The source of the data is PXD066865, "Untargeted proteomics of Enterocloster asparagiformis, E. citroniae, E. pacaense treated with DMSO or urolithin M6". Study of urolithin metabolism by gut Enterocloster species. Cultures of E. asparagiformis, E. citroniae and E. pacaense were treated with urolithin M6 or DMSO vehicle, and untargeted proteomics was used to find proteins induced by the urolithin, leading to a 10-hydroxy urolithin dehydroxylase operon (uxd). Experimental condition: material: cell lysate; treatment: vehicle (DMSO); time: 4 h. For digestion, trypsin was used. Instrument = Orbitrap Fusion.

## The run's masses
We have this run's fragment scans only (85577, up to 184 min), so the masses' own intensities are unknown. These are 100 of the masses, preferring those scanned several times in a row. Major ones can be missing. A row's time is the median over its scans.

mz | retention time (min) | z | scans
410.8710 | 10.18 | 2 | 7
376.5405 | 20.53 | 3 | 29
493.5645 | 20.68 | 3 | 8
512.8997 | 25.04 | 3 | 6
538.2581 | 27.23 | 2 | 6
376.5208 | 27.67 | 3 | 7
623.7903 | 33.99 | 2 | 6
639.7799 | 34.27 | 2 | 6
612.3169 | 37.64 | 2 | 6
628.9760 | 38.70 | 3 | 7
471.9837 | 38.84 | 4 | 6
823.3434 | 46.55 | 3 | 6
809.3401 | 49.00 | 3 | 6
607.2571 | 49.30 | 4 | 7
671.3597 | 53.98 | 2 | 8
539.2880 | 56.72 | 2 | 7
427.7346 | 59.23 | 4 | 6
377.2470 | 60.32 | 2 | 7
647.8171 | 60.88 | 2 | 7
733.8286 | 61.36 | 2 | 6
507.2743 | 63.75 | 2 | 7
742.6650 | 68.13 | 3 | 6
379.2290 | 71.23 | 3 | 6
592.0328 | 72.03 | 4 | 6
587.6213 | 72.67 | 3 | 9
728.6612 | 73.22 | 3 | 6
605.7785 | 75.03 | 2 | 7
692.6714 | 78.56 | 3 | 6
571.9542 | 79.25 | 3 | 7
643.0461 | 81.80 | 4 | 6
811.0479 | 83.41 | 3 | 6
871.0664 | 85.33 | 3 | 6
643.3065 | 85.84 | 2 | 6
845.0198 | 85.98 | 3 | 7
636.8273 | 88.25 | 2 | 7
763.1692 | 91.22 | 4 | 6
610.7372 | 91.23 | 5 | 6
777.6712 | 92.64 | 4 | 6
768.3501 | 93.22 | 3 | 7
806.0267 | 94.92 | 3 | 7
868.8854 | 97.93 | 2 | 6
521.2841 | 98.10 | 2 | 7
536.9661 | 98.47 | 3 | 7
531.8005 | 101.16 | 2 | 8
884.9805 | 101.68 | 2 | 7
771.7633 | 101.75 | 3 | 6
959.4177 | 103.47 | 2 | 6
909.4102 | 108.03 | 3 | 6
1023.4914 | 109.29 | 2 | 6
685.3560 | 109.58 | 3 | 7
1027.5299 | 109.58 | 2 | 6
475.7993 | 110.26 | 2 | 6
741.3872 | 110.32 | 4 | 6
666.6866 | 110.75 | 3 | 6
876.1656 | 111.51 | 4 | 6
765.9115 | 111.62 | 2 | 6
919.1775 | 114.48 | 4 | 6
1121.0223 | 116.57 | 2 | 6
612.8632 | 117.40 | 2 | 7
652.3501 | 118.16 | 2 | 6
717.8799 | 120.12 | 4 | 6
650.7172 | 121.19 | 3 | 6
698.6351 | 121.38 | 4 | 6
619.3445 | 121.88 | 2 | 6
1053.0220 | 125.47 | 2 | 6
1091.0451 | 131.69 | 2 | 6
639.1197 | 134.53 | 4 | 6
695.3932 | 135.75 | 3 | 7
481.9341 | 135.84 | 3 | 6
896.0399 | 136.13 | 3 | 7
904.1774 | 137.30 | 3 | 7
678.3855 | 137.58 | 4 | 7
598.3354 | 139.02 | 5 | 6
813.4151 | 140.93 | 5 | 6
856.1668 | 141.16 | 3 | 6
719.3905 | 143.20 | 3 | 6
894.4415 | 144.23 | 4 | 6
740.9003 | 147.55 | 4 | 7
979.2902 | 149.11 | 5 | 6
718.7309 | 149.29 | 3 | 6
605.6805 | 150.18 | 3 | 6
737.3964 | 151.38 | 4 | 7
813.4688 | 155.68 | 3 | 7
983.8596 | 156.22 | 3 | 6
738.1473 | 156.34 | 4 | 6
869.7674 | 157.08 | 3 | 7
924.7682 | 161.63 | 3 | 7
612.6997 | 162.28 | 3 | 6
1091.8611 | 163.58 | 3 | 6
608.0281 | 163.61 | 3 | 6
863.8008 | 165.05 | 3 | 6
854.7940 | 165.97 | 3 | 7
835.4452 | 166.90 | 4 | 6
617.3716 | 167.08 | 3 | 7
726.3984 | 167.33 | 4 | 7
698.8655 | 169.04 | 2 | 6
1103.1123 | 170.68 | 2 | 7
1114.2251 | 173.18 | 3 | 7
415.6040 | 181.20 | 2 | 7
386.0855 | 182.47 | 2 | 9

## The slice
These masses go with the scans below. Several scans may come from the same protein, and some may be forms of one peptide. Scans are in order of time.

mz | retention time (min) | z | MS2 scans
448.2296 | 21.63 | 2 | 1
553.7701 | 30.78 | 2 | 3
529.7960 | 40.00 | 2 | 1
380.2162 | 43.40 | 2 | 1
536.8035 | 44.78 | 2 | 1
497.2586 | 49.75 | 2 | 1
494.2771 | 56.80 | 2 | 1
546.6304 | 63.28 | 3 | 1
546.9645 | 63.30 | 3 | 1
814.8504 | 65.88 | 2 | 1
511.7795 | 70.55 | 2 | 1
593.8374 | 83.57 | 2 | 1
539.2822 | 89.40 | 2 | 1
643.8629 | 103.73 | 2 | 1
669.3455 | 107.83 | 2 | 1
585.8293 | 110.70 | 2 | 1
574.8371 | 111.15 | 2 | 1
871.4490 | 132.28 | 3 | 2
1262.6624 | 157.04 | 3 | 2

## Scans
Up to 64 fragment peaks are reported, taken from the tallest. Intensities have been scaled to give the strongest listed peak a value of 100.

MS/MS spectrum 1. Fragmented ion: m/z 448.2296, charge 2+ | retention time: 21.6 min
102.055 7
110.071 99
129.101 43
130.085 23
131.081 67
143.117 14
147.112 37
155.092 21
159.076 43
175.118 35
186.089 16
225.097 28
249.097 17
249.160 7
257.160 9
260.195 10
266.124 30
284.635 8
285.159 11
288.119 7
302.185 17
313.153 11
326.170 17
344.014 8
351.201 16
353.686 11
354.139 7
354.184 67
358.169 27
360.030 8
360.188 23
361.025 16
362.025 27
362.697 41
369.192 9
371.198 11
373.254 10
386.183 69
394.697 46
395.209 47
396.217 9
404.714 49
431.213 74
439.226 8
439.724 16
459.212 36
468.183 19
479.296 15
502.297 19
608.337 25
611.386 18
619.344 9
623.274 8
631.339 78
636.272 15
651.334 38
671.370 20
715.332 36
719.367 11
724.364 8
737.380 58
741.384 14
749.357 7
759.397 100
Labelled peaks:
- 147.112: y1 +K
- 351.201: y3 +GF
- 479.296: y4 +K
- 608.337: y5 +E
- 737.380: y6 +E
- 369.192: y6 2+
- 404.714: y7 2+ +A
- 159.076: b2 +SA
- 288.119: b3 +E
- 129.101: y1-H2O
- 130.085: y1-NH3
- 719.367: y6-H2O
- 360.188: y6-H2O 2+
- 131.081: a2
- 439.226: precursor-H2O 2+
- 102.055: imm E
Peptide: SAEEKGFK - 99%
Another precursor seems to contribute: SHENPAIK/2 at m/z 448.24, with b2 225.097, y2 260.195, b3 354.139, b4 468.183, b6 636.272, y6 671.370, b7 749.357

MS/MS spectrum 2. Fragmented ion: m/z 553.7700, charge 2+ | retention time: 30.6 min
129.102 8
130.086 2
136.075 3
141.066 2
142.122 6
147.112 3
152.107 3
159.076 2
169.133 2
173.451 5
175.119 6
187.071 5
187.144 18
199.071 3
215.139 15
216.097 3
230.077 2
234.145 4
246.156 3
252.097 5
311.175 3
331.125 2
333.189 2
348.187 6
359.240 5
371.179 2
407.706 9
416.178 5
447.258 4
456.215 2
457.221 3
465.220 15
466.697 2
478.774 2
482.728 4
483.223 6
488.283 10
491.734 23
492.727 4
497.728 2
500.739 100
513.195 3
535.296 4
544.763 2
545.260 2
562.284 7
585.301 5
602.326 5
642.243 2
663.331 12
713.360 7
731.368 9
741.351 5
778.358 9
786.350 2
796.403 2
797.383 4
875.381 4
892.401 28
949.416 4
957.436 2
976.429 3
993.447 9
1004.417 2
Labelled peaks: nothing assigned
Peptide: unidentified

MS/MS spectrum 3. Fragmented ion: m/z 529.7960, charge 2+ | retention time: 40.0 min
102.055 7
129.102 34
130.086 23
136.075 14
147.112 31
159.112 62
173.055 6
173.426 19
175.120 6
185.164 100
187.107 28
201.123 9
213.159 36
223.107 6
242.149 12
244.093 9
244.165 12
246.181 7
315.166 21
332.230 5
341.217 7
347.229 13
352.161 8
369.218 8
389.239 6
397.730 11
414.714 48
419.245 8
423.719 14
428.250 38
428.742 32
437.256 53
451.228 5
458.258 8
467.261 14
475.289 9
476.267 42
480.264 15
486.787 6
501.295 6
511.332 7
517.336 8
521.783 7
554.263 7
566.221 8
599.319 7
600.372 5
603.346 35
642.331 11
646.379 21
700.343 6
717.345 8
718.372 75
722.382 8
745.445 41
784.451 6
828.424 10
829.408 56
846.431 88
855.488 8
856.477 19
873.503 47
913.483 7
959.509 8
Labelled peaks:
- 147.112: y1 +K
- 246.181: y2 +V
- 347.229: y3 +T
- 475.289: y4 +Q
- 603.346: y6 +GA
- 718.372: y7 +D
- 846.431: y8 +Q
- 423.719: y8 2+
- 959.509: y9 +L
- 480.264: y9 2+
- 213.159: b2 +VL
- 341.217: b3 +Q
- 129.102: y1-H2O
- 130.086: y1-NH3
- 458.258: y4-NH3
- 828.424: y8-H2O
- 829.408: y8-NH3
- 414.714: y8-H2O 2+
- 185.164: a2
- 173.055: int DG
- 201.123: int TV
- 242.149: int LQ
- 244.093: int QD
Peptide: VLQDGAQTVK - 99%
Another precursor seems to contribute: SVQVEKLEK/2 at m/z 530.31, with b2 187.107, b3 315.166, y3 389.239, y4 517.336, y5 646.379, y6 745.445, b7 784.451, y7 873.503

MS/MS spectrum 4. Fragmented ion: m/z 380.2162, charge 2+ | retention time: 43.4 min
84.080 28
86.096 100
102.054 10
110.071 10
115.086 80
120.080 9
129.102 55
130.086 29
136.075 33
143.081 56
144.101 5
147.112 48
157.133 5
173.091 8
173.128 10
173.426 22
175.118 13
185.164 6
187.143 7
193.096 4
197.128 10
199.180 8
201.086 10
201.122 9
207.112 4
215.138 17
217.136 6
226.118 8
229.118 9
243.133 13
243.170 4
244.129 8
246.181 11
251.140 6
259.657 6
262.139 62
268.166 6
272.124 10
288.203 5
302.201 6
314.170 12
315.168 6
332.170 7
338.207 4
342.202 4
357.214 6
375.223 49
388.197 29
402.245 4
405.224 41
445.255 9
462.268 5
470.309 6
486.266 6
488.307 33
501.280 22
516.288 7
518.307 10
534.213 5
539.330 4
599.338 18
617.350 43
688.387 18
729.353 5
Labelled peaks:
- 147.112: y1 +K
- 262.139: y2 +D
- 375.223: y3 +L
- 488.307: y4 +I
- 617.350: y5 +E
- 688.387: y6 +A
- 143.081: b2 +AA
- 272.124: b3 +E
- 129.102: y1-H2O
- 130.086: y1-NH3
- 357.214: y3-H2O
- 599.338: y5-H2O
- 115.086: a2
- 244.129: a3
- 173.091: int AE-CO
- 201.086: int AE
- 201.122: int LD-CO
- 215.138: int EI-CO
- 229.118: int LD
- 243.133: int EI
- 314.170: int AEI
- 342.202: int ILD
- 84.080: imm K-NH3
- 86.096: imm L/I
- 102.054: imm E
Peptide: AAEILDK - 95%

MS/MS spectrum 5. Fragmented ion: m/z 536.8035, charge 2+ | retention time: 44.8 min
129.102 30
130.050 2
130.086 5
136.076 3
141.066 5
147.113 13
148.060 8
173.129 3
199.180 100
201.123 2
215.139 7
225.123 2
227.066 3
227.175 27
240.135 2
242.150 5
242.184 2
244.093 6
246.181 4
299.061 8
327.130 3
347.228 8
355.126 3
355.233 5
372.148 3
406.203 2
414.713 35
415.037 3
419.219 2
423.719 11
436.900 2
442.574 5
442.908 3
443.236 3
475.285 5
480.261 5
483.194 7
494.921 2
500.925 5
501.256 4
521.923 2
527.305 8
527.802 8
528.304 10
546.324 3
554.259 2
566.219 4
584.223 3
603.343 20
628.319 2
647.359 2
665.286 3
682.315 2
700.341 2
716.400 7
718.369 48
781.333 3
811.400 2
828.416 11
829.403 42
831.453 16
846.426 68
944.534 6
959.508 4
Labelled peaks:
- 147.113: y1 +K
- 246.181: y2 +V
- 347.228: y3 +T
- 475.285: y4 +Q
- 546.324: y5 +A
- 603.343: y6 +G
- 718.369: y7 +D
- 846.426: y8 +Q
- 423.719: y8 2+
- 959.508: y9 +I
- 480.261: y9 2+
- 227.175: b2 +LI
- 355.233: b3 +Q
- 129.102: y1-H2O
- 130.086: y1-NH3
- 828.416: y8-H2O
- 829.403: y8-NH3
- 414.713: y8-H2O 2+
- 199.180: a2
- 527.802: precursor-H2O 2+
- 173.129: int TV-CO
- 201.123: int TV
- 242.150: int IQ
- 244.093: int QD
- 372.148: int QDGA
- 528.304: precursor-H2O 2+ isotope
Peptide: LIQDGAQTVK - 99%

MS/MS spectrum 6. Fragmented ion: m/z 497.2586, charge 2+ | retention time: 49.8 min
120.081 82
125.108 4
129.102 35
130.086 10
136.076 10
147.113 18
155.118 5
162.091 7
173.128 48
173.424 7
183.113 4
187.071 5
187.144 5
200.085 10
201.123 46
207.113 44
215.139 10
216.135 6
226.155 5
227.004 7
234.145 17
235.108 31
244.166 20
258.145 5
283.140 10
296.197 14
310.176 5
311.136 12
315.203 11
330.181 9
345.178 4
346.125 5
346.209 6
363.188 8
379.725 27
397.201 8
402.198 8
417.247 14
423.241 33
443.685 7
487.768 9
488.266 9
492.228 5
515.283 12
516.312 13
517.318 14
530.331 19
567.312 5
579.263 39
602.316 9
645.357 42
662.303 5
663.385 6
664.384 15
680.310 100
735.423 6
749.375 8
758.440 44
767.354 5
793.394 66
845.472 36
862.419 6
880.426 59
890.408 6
Labelled peaks:
- 147.113: y1 +K
- 234.145: y2 +S
- 363.188: y3 +E
- 492.228: y4 +E
- 579.263: y5 +S
- 680.310: y6 +T
- 793.394: y7 +I
- 397.201: y7 2+
- 880.426: y8 +S
- 201.123: b2 +LS
- 129.102: y1-H2O
- 130.086: y1-NH3
- 216.135: y2-H2O
- 345.178: y3-H2O
- 662.303: y6-H2O
- 862.419: y8-H2O
- 183.113: b2-H2O
- 296.197: b3-H2O
- 173.128: a2
- 346.125: int SEE
Peptide: LSITSEESK - 99%
Another precursor seems to contribute: EGAAFVAAQK/2 at m/z 496.26, with b2 187.071, y3 346.209, y4 417.247, y5 516.312, y6 663.385

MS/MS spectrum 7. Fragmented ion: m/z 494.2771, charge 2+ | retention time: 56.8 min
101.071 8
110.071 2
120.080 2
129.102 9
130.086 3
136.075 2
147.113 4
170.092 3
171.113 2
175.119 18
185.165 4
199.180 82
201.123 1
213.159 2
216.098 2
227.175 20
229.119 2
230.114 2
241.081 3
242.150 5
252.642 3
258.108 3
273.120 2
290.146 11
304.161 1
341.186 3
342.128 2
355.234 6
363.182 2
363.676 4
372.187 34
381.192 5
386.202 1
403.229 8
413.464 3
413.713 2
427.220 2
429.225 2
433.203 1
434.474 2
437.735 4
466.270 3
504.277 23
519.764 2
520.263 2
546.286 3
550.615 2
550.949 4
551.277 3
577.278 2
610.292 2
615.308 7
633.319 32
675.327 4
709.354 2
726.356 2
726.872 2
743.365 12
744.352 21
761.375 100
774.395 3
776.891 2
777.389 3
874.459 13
Labelled peaks:
- 175.119: y1 +R
- 290.146: y2 +D
- 403.229: y3 +L
- 504.277: y4 +T
- 252.642: y4 2+
- 633.319: y5 +E
- 761.375: y6 +Q
- 381.192: y6 2+
- 874.459: y7 +I
- 437.735: y7 2+
- 227.175: b2 +II
- 355.234: b3 +Q
- 273.120: y2-NH3
- 386.202: y3-NH3
- 615.308: y5-H2O
- 743.365: y6-H2O
- 744.352: y6-NH3
- 372.187: y6-H2O 2+
- 429.225: y7-NH3 2+
- 466.270: b4-H2O
- 199.180: a2
- 201.123: int LD-CO
- 229.119: int LD
- 230.114: int QE-CO
- 242.150: int IQ
- 258.108: int QE
- 101.071: imm Q
Peptide: IIQETLDR - 99%

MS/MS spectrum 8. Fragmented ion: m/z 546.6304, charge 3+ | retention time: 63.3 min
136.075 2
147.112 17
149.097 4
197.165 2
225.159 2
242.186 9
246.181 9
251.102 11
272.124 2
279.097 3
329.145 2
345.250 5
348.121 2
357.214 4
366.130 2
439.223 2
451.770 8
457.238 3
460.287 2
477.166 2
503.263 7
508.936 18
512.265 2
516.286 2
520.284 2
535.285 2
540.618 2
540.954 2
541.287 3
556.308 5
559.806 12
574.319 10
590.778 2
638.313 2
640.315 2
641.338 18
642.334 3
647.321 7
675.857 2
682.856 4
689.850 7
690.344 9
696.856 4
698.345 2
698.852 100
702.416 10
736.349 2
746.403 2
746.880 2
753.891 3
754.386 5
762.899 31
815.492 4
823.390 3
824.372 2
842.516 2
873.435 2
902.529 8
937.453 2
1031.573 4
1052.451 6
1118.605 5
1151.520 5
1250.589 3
Labelled peaks:
- 147.112: y1 +K
- 246.181: y2 +V
- 345.250: y3 +V
- 574.319: y5 +ND
- 702.416: y6 +K
- 815.492: y7 +L
- 902.529: y8 +S
- 451.770: y8 2+
- 1031.573: y9 +E
- 516.286: y9 2+
- 1118.605: y10 +S
- 559.806: y10 2+
- 641.338: y11 2+ +Y
- 698.852: y12 2+ +D
- 762.899: y13 2+ +K
- 508.936: y13 3+
- 242.186: b2 +LK
- 357.214: b3 +D
- 736.349: b6 +YSE
- 823.390: b7 +S
- 647.321: b11 2+
- 696.856: b12 2+ +V
- 556.308: y5-H2O
- 689.850: y12-H2O 2+
- 690.344: y12-NH3 2+
- 753.891: y13-H2O 2+
- 754.386: y13-NH3 2+
- 225.159: b2-NH3
- 638.313: b11-H2O 2+
- 540.954: precursor-NH3 3+
- 251.102: int YS
- 279.097: int DY
- 329.145: int NDV
- 348.121: int DYS-H2O
- 366.130: int DYS
- 457.238: int KNDV
- 136.075: imm Y
- 541.287: precursor-NH3 3+ isotope
Peptide: LKDYSESLKNDVVK - 99%

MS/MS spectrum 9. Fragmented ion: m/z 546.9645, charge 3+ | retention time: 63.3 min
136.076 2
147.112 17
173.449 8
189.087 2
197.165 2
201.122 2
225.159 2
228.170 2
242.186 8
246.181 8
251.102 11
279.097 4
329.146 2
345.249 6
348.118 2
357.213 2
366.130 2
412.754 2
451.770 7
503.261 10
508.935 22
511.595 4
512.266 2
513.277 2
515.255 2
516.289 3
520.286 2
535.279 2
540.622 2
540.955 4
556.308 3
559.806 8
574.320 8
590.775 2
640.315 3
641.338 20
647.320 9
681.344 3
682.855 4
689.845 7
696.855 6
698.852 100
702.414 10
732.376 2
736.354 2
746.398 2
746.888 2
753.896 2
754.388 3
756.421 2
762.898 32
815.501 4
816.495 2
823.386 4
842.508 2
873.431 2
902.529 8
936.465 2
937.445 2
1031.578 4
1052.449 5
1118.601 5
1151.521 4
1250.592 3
Labelled peaks:
- 147.112: y1 +K
- 246.181: y2 +V
- 345.249: y3 +V
- 574.320: y5 +ND
- 702.414: y6 +K
- 815.501: y7 +L
- 902.529: y8 +S
- 451.770: y8 2+
- 1031.578: y9 +E
- 516.289: y9 2+
- 1118.601: y10 +S
- 559.806: y10 2+
- 641.338: y11 2+ +Y
- 698.852: y12 2+ +D
- 762.898: y13 2+ +K
- 508.935: y13 3+
- 242.186: b2 +LK
- 357.213: b3 +D
- 736.354: b6 +YSE
- 823.386: b7 +S
- 936.465: b8 +L
- 647.320: b11 2+ +KND
- 696.855: b12 2+ +V
- 746.398: b13 2+ +V
- 228.170: y2-H2O
- 556.308: y5-H2O
- 689.845: y12-H2O 2+
- 753.896: y13-H2O 2+
- 754.388: y13-NH3 2+
- 225.159: b2-NH3
- 540.622: precursor-H2O 3+
- 540.955: precursor-NH3 3+
- 201.122: int SL
- 251.102: int YS
- 279.097: int DY
- 329.146: int NDV
- 348.118: int DYS-H2O
- 366.130: int DYS
- 136.076: imm Y
Peptide: LKDYSESLKNDVVK with an M+1 precursor - 99%

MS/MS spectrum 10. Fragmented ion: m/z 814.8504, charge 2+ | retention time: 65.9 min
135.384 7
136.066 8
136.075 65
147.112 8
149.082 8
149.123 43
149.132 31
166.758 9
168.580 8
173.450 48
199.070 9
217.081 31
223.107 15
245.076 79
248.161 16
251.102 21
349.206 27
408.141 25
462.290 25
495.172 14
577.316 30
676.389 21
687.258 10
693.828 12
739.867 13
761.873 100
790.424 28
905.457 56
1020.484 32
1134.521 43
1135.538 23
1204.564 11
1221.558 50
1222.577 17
Labelled peaks: nothing assigned
Peptide: none found

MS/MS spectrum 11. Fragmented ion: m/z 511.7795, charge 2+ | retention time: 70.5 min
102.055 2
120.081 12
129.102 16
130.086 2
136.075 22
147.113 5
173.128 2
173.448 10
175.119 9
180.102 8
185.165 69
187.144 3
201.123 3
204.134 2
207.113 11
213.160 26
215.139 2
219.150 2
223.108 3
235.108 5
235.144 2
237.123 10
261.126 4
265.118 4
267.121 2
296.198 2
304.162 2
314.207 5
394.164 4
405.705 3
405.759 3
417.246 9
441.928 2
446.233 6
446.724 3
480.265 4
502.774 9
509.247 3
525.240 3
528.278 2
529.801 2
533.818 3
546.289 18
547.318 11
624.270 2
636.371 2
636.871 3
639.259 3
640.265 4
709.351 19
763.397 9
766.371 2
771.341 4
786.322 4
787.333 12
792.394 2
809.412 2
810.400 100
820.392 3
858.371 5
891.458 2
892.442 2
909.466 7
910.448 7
Labelled peaks:
- 175.119: y1 +R
- 304.162: y2 +E
- 417.246: y3 +I
- 546.289: y4 +E
- 709.351: y5 +Y
- 810.400: y6 +T
- 405.705: y6 2+
- 909.466: y7 +V
- 213.160: b2 +LV
- 314.207: b3 +T
- 528.278: y4-H2O
- 792.394: y6-H2O
- 891.458: y7-H2O
- 892.442: y7-NH3
- 446.233: y7-H2O 2+
- 446.724: y7-NH3 2+
- 296.198: b3-H2O
- 185.165: a2
- 502.774: precursor-H2O 2+
- 173.128: int VT-CO
- 201.123: int VT
- 237.123: int TY-CO
- 265.118: int TY
- 394.164: int TYE
- 102.055: imm E
- 136.075: imm Y
Peptide: LVTYEIER - 99%

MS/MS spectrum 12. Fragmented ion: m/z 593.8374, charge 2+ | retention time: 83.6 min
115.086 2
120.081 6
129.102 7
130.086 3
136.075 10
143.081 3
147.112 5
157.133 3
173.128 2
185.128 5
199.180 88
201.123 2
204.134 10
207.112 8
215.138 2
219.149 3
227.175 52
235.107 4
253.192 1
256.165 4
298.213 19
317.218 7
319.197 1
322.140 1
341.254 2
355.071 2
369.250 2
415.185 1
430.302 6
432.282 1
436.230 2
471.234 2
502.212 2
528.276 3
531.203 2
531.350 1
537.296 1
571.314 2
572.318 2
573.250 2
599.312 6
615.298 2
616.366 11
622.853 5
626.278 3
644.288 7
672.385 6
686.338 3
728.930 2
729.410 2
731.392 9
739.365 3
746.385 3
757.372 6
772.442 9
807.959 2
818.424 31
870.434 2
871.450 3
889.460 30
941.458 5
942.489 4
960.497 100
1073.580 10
Labelled peaks:
- 147.112: y1 +K
- 204.134: y2 +G
- 317.218: y3 +L
- 430.302: y4 +L
- 616.366: y6 +GE
- 731.392: y7 +D
- 818.424: y8 +S
- 889.460: y9 +A
- 960.497: y10 +A
- 1073.580: y11 +L
- 537.296: y11 2+
- 227.175: b2 +IL
- 298.213: b3 +A
- 369.250: b4 +A
- 571.314: b6 +SD
- 757.372: b8 +GE
- 129.102: y1-H2O
- 130.086: y1-NH3
- 871.450: y9-H2O
- 436.230: y9-H2O 2+
- 942.489: y10-H2O
- 739.365: b8-H2O
- 199.180: a2
- 341.254: a4
- 115.086: int AA-CO
- 143.081: int AA
- 157.133: int LA-CO
- 185.128: int LA
- 256.165: int LAA
- 415.185: int DGEL
Peptide: ILAASDGELLGK - 99%
Another precursor seems to contribute: RLEEAFENQEVLTAK/3 at m/z 592.97, with y3 319.197, y4 432.282, b4 528.276, y5 531.350, b5 599.312, b6 746.385

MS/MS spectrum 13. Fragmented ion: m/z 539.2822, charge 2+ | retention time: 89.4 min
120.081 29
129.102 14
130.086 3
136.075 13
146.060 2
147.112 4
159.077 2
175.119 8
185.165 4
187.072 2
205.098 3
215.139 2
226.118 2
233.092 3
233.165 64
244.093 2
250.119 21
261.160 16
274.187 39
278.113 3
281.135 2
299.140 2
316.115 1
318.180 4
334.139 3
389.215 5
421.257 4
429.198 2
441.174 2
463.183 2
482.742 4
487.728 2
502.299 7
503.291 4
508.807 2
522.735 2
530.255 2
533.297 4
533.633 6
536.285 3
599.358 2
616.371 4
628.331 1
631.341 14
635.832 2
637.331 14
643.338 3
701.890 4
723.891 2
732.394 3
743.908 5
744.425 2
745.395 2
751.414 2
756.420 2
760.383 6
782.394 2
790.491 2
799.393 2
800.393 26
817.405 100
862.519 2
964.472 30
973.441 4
Labelled peaks:
- 175.119: y1 +R
- 274.187: y2 +V
- 389.215: y3 +D
- 502.299: y4 +I
- 631.341: y5 +E
- 760.383: y6 +E
- 817.405: y7 +G
- 964.472: y8 +F
- 482.742: y8 2+
- 261.160: b2 +IF
- 318.180: b3 +G
- 799.393: y7-H2O
- 233.165: a2
- 159.077: int GE-CO
- 187.072: int GE
- 205.098: int FG
- 316.115: int GEE
- 334.139: int FGE
- 429.198: int GEEI
- 463.183: int FGEE
- 120.081: imm F
Peptide: IFGEEIDVR - 99%

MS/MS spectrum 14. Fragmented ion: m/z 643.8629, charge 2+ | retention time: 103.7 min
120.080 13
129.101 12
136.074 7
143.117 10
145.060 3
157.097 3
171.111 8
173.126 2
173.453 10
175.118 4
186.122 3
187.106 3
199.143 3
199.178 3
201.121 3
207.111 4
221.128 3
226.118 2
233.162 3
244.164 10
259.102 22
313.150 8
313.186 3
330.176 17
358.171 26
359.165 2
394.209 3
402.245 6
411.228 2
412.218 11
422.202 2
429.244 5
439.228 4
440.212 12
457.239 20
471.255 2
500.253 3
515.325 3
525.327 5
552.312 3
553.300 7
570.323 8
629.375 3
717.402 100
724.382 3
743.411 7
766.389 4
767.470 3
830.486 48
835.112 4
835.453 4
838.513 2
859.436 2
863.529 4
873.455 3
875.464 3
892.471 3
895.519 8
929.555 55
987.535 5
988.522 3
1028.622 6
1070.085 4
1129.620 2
Labelled peaks:
- 175.118: y1 +R
- 402.245: y4 +AVG
- 717.402: y7 +PAF
- 830.486: y8 +I
- 929.555: y9 +V
- 1028.622: y10 +V
- 145.060: b2 +SG
- 259.102: b3 +N
- 358.171: b4 +V
- 457.239: b5 +V
- 570.323: b6 +I
- 439.228: b5-H2O
- 440.212: b5-NH3
- 552.312: b6-H2O
- 553.300: b6-NH3
- 330.176: a4
- 429.244: a5
- 129.101: int VG-CO
- 143.117: int AV-CO
- 157.097: int VG
- 171.111: int AV
- 199.143: int VV
- 313.186: int NVV
- 120.080: imm F
Peptide: SGNVVIPAFAVGR - 99%

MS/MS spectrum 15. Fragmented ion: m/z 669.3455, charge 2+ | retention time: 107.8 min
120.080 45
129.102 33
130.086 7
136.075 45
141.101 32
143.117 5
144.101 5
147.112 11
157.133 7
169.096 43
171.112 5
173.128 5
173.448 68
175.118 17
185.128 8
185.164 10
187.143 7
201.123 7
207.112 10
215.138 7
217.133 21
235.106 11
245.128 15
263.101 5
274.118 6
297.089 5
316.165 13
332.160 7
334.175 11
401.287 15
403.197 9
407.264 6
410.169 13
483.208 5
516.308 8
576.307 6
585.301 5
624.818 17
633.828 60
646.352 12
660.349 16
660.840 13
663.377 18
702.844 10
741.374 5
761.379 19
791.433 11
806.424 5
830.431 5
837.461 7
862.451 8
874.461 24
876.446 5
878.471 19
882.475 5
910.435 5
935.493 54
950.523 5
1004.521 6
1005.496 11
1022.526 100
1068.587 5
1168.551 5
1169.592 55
Labelled peaks:
- 175.118: y1 +R
- 401.287: y3 +LI
- 516.308: y4 +D
- 663.377: y5 +F
- 791.433: y6 +Q
- 878.471: y7 +S
- 935.493: y8 +G
- 1022.526: y9 +S
- 1169.592: y10 +F
- 585.301: y10 2+
- 633.828: y11 2+ +P
- 169.096: b2 +AP
- 316.165: b3 +F
- 403.197: b4 +S
- 646.352: y5-NH3
- 1004.521: y9-H2O
- 1005.496: y9-NH3
- 624.818: y11-H2O 2+
- 141.101: a2
- 207.112: int FS-CO
- 217.133: int PF-CO
- 235.106: int FS
- 245.128: int PF
- 263.101: int FD
- 332.160: int PFS
- 120.080: imm F
Peptide: APFSGSQFDLIR - 99%

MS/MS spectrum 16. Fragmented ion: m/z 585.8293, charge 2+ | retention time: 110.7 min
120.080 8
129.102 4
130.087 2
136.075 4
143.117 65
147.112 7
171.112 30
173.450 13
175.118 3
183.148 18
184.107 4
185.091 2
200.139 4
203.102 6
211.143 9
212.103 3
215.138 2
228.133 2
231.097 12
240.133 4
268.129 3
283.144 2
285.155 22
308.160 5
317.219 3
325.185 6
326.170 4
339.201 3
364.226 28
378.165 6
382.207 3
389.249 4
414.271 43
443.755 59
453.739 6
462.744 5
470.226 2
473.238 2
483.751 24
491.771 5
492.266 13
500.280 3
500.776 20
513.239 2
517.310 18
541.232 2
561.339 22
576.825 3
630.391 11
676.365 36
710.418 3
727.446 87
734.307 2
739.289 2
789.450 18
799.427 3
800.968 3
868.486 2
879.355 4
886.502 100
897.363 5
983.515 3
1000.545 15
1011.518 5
Labelled peaks:
- 147.112: y1 +K
- 317.219: y3 +GL
- 414.271: y4 +P
- 561.339: y5 +F
- 676.365: y6 +D
- 789.450: y7 +I
- 886.502: y8 +P
- 443.755: y8 2+
- 1000.545: y9 +N
- 500.776: y9 2+
- 171.112: b2 +GI
- 285.155: b3 +N
- 382.207: b4 +P
- 129.102: y1-H2O
- 130.087: y1-NH3
- 868.486: y8-H2O
- 983.515: y9-NH3
- 491.771: y9-H2O 2+
- 492.266: y9-NH3 2+
- 268.129: b3-NH3
- 143.117: a2
- 576.825: precursor-H2O 2+
- 183.148: int PI-CO
- 184.107: int NP-CO
- 200.139: int IN-CO
- 211.143: int PI
- 212.103: int NP
- 228.133: int IN
- 325.185: int INP
- 326.170: int PID
- 473.238: int PIDF
- 120.080: imm F
Peptide: GINPIDFPGLK - 99%
Another precursor seems to contribute: TEFYSEGTIPLQTLR/3 at m/z 585.64, with y1 175.118, b2 231.097, b3 378.165, y3 389.249, y4 517.310, b4 541.232, y5 630.391, y6 727.446

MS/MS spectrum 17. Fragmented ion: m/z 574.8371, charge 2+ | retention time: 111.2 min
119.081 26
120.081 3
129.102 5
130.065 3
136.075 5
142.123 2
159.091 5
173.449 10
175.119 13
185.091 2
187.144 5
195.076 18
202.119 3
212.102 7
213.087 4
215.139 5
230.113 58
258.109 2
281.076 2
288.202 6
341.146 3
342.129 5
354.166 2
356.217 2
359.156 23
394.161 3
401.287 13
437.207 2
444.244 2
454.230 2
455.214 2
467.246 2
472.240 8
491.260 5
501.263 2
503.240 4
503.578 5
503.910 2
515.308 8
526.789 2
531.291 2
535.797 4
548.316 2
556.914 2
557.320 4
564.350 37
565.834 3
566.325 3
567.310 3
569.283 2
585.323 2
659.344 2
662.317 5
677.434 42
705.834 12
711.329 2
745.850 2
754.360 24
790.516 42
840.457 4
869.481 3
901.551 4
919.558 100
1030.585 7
Labelled peaks:
- 175.119: y1 +R
- 288.202: y2 +I
- 401.287: y3 +L
- 564.350: y4 +Y
- 677.434: y5 +L
- 790.516: y6 +L
- 919.558: y7 +E
- 230.113: b2 +TQ
- 359.156: b3 +E
- 472.240: b4 +L
- 585.323: b5 +L
- 901.551: y7-H2O
- 1030.585: y8-NH3
- 515.308: y8-H2O 2+
- 212.102: b2-H2O
- 213.087: b2-NH3
- 341.146: b3-H2O
- 342.129: b3-NH3
- 454.230: b4-H2O
- 455.214: b4-NH3
- 567.310: b5-H2O
- 202.119: a2
- 444.244: a4
- 565.834: precursor-H2O 2+
- 566.325: precursor-NH3 2+
- 258.109: int QE
- 356.217: int ELL
- 136.075: imm Y
Peptide: TQELLYLIR - 99%

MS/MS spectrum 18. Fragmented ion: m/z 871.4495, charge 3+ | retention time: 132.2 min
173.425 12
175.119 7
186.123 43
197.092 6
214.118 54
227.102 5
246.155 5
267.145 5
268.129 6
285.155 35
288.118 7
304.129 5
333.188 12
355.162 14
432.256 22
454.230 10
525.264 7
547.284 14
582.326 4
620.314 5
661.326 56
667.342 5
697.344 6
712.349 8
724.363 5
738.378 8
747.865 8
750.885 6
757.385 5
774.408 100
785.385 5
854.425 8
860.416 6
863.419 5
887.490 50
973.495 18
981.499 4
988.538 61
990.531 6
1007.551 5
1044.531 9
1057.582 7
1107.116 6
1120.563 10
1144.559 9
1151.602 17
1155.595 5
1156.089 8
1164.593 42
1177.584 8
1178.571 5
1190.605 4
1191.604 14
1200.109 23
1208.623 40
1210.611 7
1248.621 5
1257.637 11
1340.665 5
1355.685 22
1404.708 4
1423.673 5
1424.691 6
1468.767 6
Labelled peaks:
- 175.119: y1 +R
- 246.155: y2 +A
- 333.188: y3 +S
- 432.256: y4 +V
- 547.284: y5 +D
- 661.326: y6 +N
- 774.408: y7 +I
- 887.490: y8 +I
- 988.538: y9 +T
- 1151.602: y10 +Y
- 1208.623: y11 +G
- 1355.685: y12 +F
- 1468.767: y13 +L
- 1164.593: y20 2+
- 1200.109: y21 2+ +A
- 214.118: b2 +NV
- 285.155: b3 +A
- 738.378: b7
- 981.499: b9 +KD
- 1144.559: b10 +Y
- 1257.637: b11 +L
- 1404.708: b12 +F
- 863.419: b15 2+ +GYT
- 757.385: y7-NH3
- 1190.605: y11-H2O
- 1191.604: y11-NH3
- 1155.595: y20-H2O 2+
- 1156.089: y20-NH3 2+
- 197.092: b2-NH3
- 267.145: b3-H2O
- 268.129: b3-NH3
- 620.314: b11-H2O 2+
- 854.425: b15-H2O 2+
- 1210.611: b22-H2O 2+
- 186.123: a2
- 227.102: int PE
- 355.162: int PEQ
- 454.230: int PEQV
- 582.326: int PEQVK
Peptide: NVAPEQVKDYLFGYTIINDVSAR - 99%

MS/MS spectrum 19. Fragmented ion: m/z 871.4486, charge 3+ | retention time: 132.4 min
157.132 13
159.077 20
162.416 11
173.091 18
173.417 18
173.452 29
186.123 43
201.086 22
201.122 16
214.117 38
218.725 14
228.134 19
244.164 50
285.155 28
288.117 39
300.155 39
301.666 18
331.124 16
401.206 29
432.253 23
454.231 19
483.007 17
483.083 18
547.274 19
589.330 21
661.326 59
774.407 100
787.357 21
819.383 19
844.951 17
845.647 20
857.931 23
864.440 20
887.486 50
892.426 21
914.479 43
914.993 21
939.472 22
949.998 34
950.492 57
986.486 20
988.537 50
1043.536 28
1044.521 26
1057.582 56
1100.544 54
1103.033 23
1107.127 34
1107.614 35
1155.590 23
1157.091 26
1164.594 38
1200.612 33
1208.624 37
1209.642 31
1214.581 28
The same precursor as scan 18 and at about the same time. The peaks in common include that scan's y4, y5, y6, y7, y8, y9, y11 and y20 2+.
Labelled peaks:
- 432.253: y4
- 547.274: y5 +D
- 661.326: y6 +N
- 774.407: y7 +I
- 887.486: y8 +I
- 988.537: y9 +T
- 1208.624: y11 +GY
- 1164.594: y20 2+
- 214.117: b2 +NV
- 285.155: b3 +A
- 1155.590: y20-H2O 2+
- 186.123: a2
Peptide: NVAPEQVKDYLFGYTIINDVSAR - 90%

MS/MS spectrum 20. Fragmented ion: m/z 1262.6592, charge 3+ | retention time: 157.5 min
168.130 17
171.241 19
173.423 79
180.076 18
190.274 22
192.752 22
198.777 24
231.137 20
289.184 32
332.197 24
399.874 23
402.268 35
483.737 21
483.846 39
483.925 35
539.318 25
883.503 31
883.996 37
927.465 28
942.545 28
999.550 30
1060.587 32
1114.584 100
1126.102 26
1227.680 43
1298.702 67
Labelled peaks:
- 289.184: y3 +AAK
- 402.268: y4 +L
- 942.545: y10
- 999.550: y11 +G
- 1114.584: y12 +N[Deamidated]
- 1227.680: y13 +I
- 1298.702: y14 +A
- 883.503: y19 2+
- 1060.587: y23 2+
- 1126.102: y24 2+ +M
- 539.318: int PVATVA
Peptide: TSDLGGVDSLYSIVQMPSGIPVATVAIN[Deamidated]GGQNAGILAAK - 90%

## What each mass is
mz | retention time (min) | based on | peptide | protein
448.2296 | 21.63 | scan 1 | SAEEKGFK | purE
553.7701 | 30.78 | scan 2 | unassigned | -
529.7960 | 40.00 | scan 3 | VLQDGAQTVK | a variant or close relative of MBL fold metallo-hydrolase (A0ABV1DCB1)
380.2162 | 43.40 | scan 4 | AAEILDK | purE
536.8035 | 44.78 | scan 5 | LIQDGAQTVK | MBL fold metallo-hydrolase (A0ABV1DCB1)
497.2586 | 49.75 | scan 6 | LSITSEESK | MBL fold metallo-hydrolase (A0ABV1DCB1)
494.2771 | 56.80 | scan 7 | IIQETLDR | MBL fold metallo-hydrolase (A0ABV1DCB1)
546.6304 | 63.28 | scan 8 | LKDYSESLKNDVVK | purE
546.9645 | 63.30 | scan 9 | LKDYSESLKNDVVK with an M+1 precursor | purE
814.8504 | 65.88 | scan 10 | unassigned | -
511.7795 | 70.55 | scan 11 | LVTYEIER | FAH family protein (C0DB00)
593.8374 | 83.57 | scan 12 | ILAASDGELLGK | purE
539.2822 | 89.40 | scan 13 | IFGEEIDVR | MBL fold metallo-hydrolase (A0ABV1DCB1)
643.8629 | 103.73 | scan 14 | SGNVVIPAFAVGR | MBL fold metallo-hydrolase (A0ABV1DCB1)
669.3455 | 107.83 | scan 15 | APFSGSQFDLIR | MBL fold metallo-hydrolase (A0ABV1DCB1)
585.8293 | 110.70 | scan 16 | GINPIDFPGLK | MBL fold metallo-hydrolase (A0ABV1DCB1)
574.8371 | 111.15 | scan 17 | TQELLYLIR | MBL fold metallo-hydrolase (A0ABV1DCB1)
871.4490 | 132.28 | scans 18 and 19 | NVAPEQVKDYLFGYTIINDVSAR | FAH family protein (C0DB00)
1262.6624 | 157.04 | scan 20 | TSDLGGVDSLYSIVQMPSGIPVATVAIN[Deamidated]GGQNAGILAAK | purE

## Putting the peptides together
- Scans 1, 4, 8, 9, 12 and 20: 5 peptides of N5-carboxyaminoimidazole ribonucleotide mutase (purE, C0D494, [Clostridium] asparagiforme). These scans cover residues 20-26, 51-58 and 89-153 of its 171 residues.
- Scans 3, 5, 6, 7, 13, 14, 15, 16 and 17: 9 peptides of MBL fold metallo-hydrolase (WMQ36_23935, A0ABV1DCB1, Enterocloster hominis) or of its close relatives.
- Scans 11, 18 and 19: 2 peptides of FAH family protein (CLOSTASPAR_06456, C0DB00, [Clostridium] asparagiforme). These scans cover residues 22-29 and 176-198 of its 317 residues.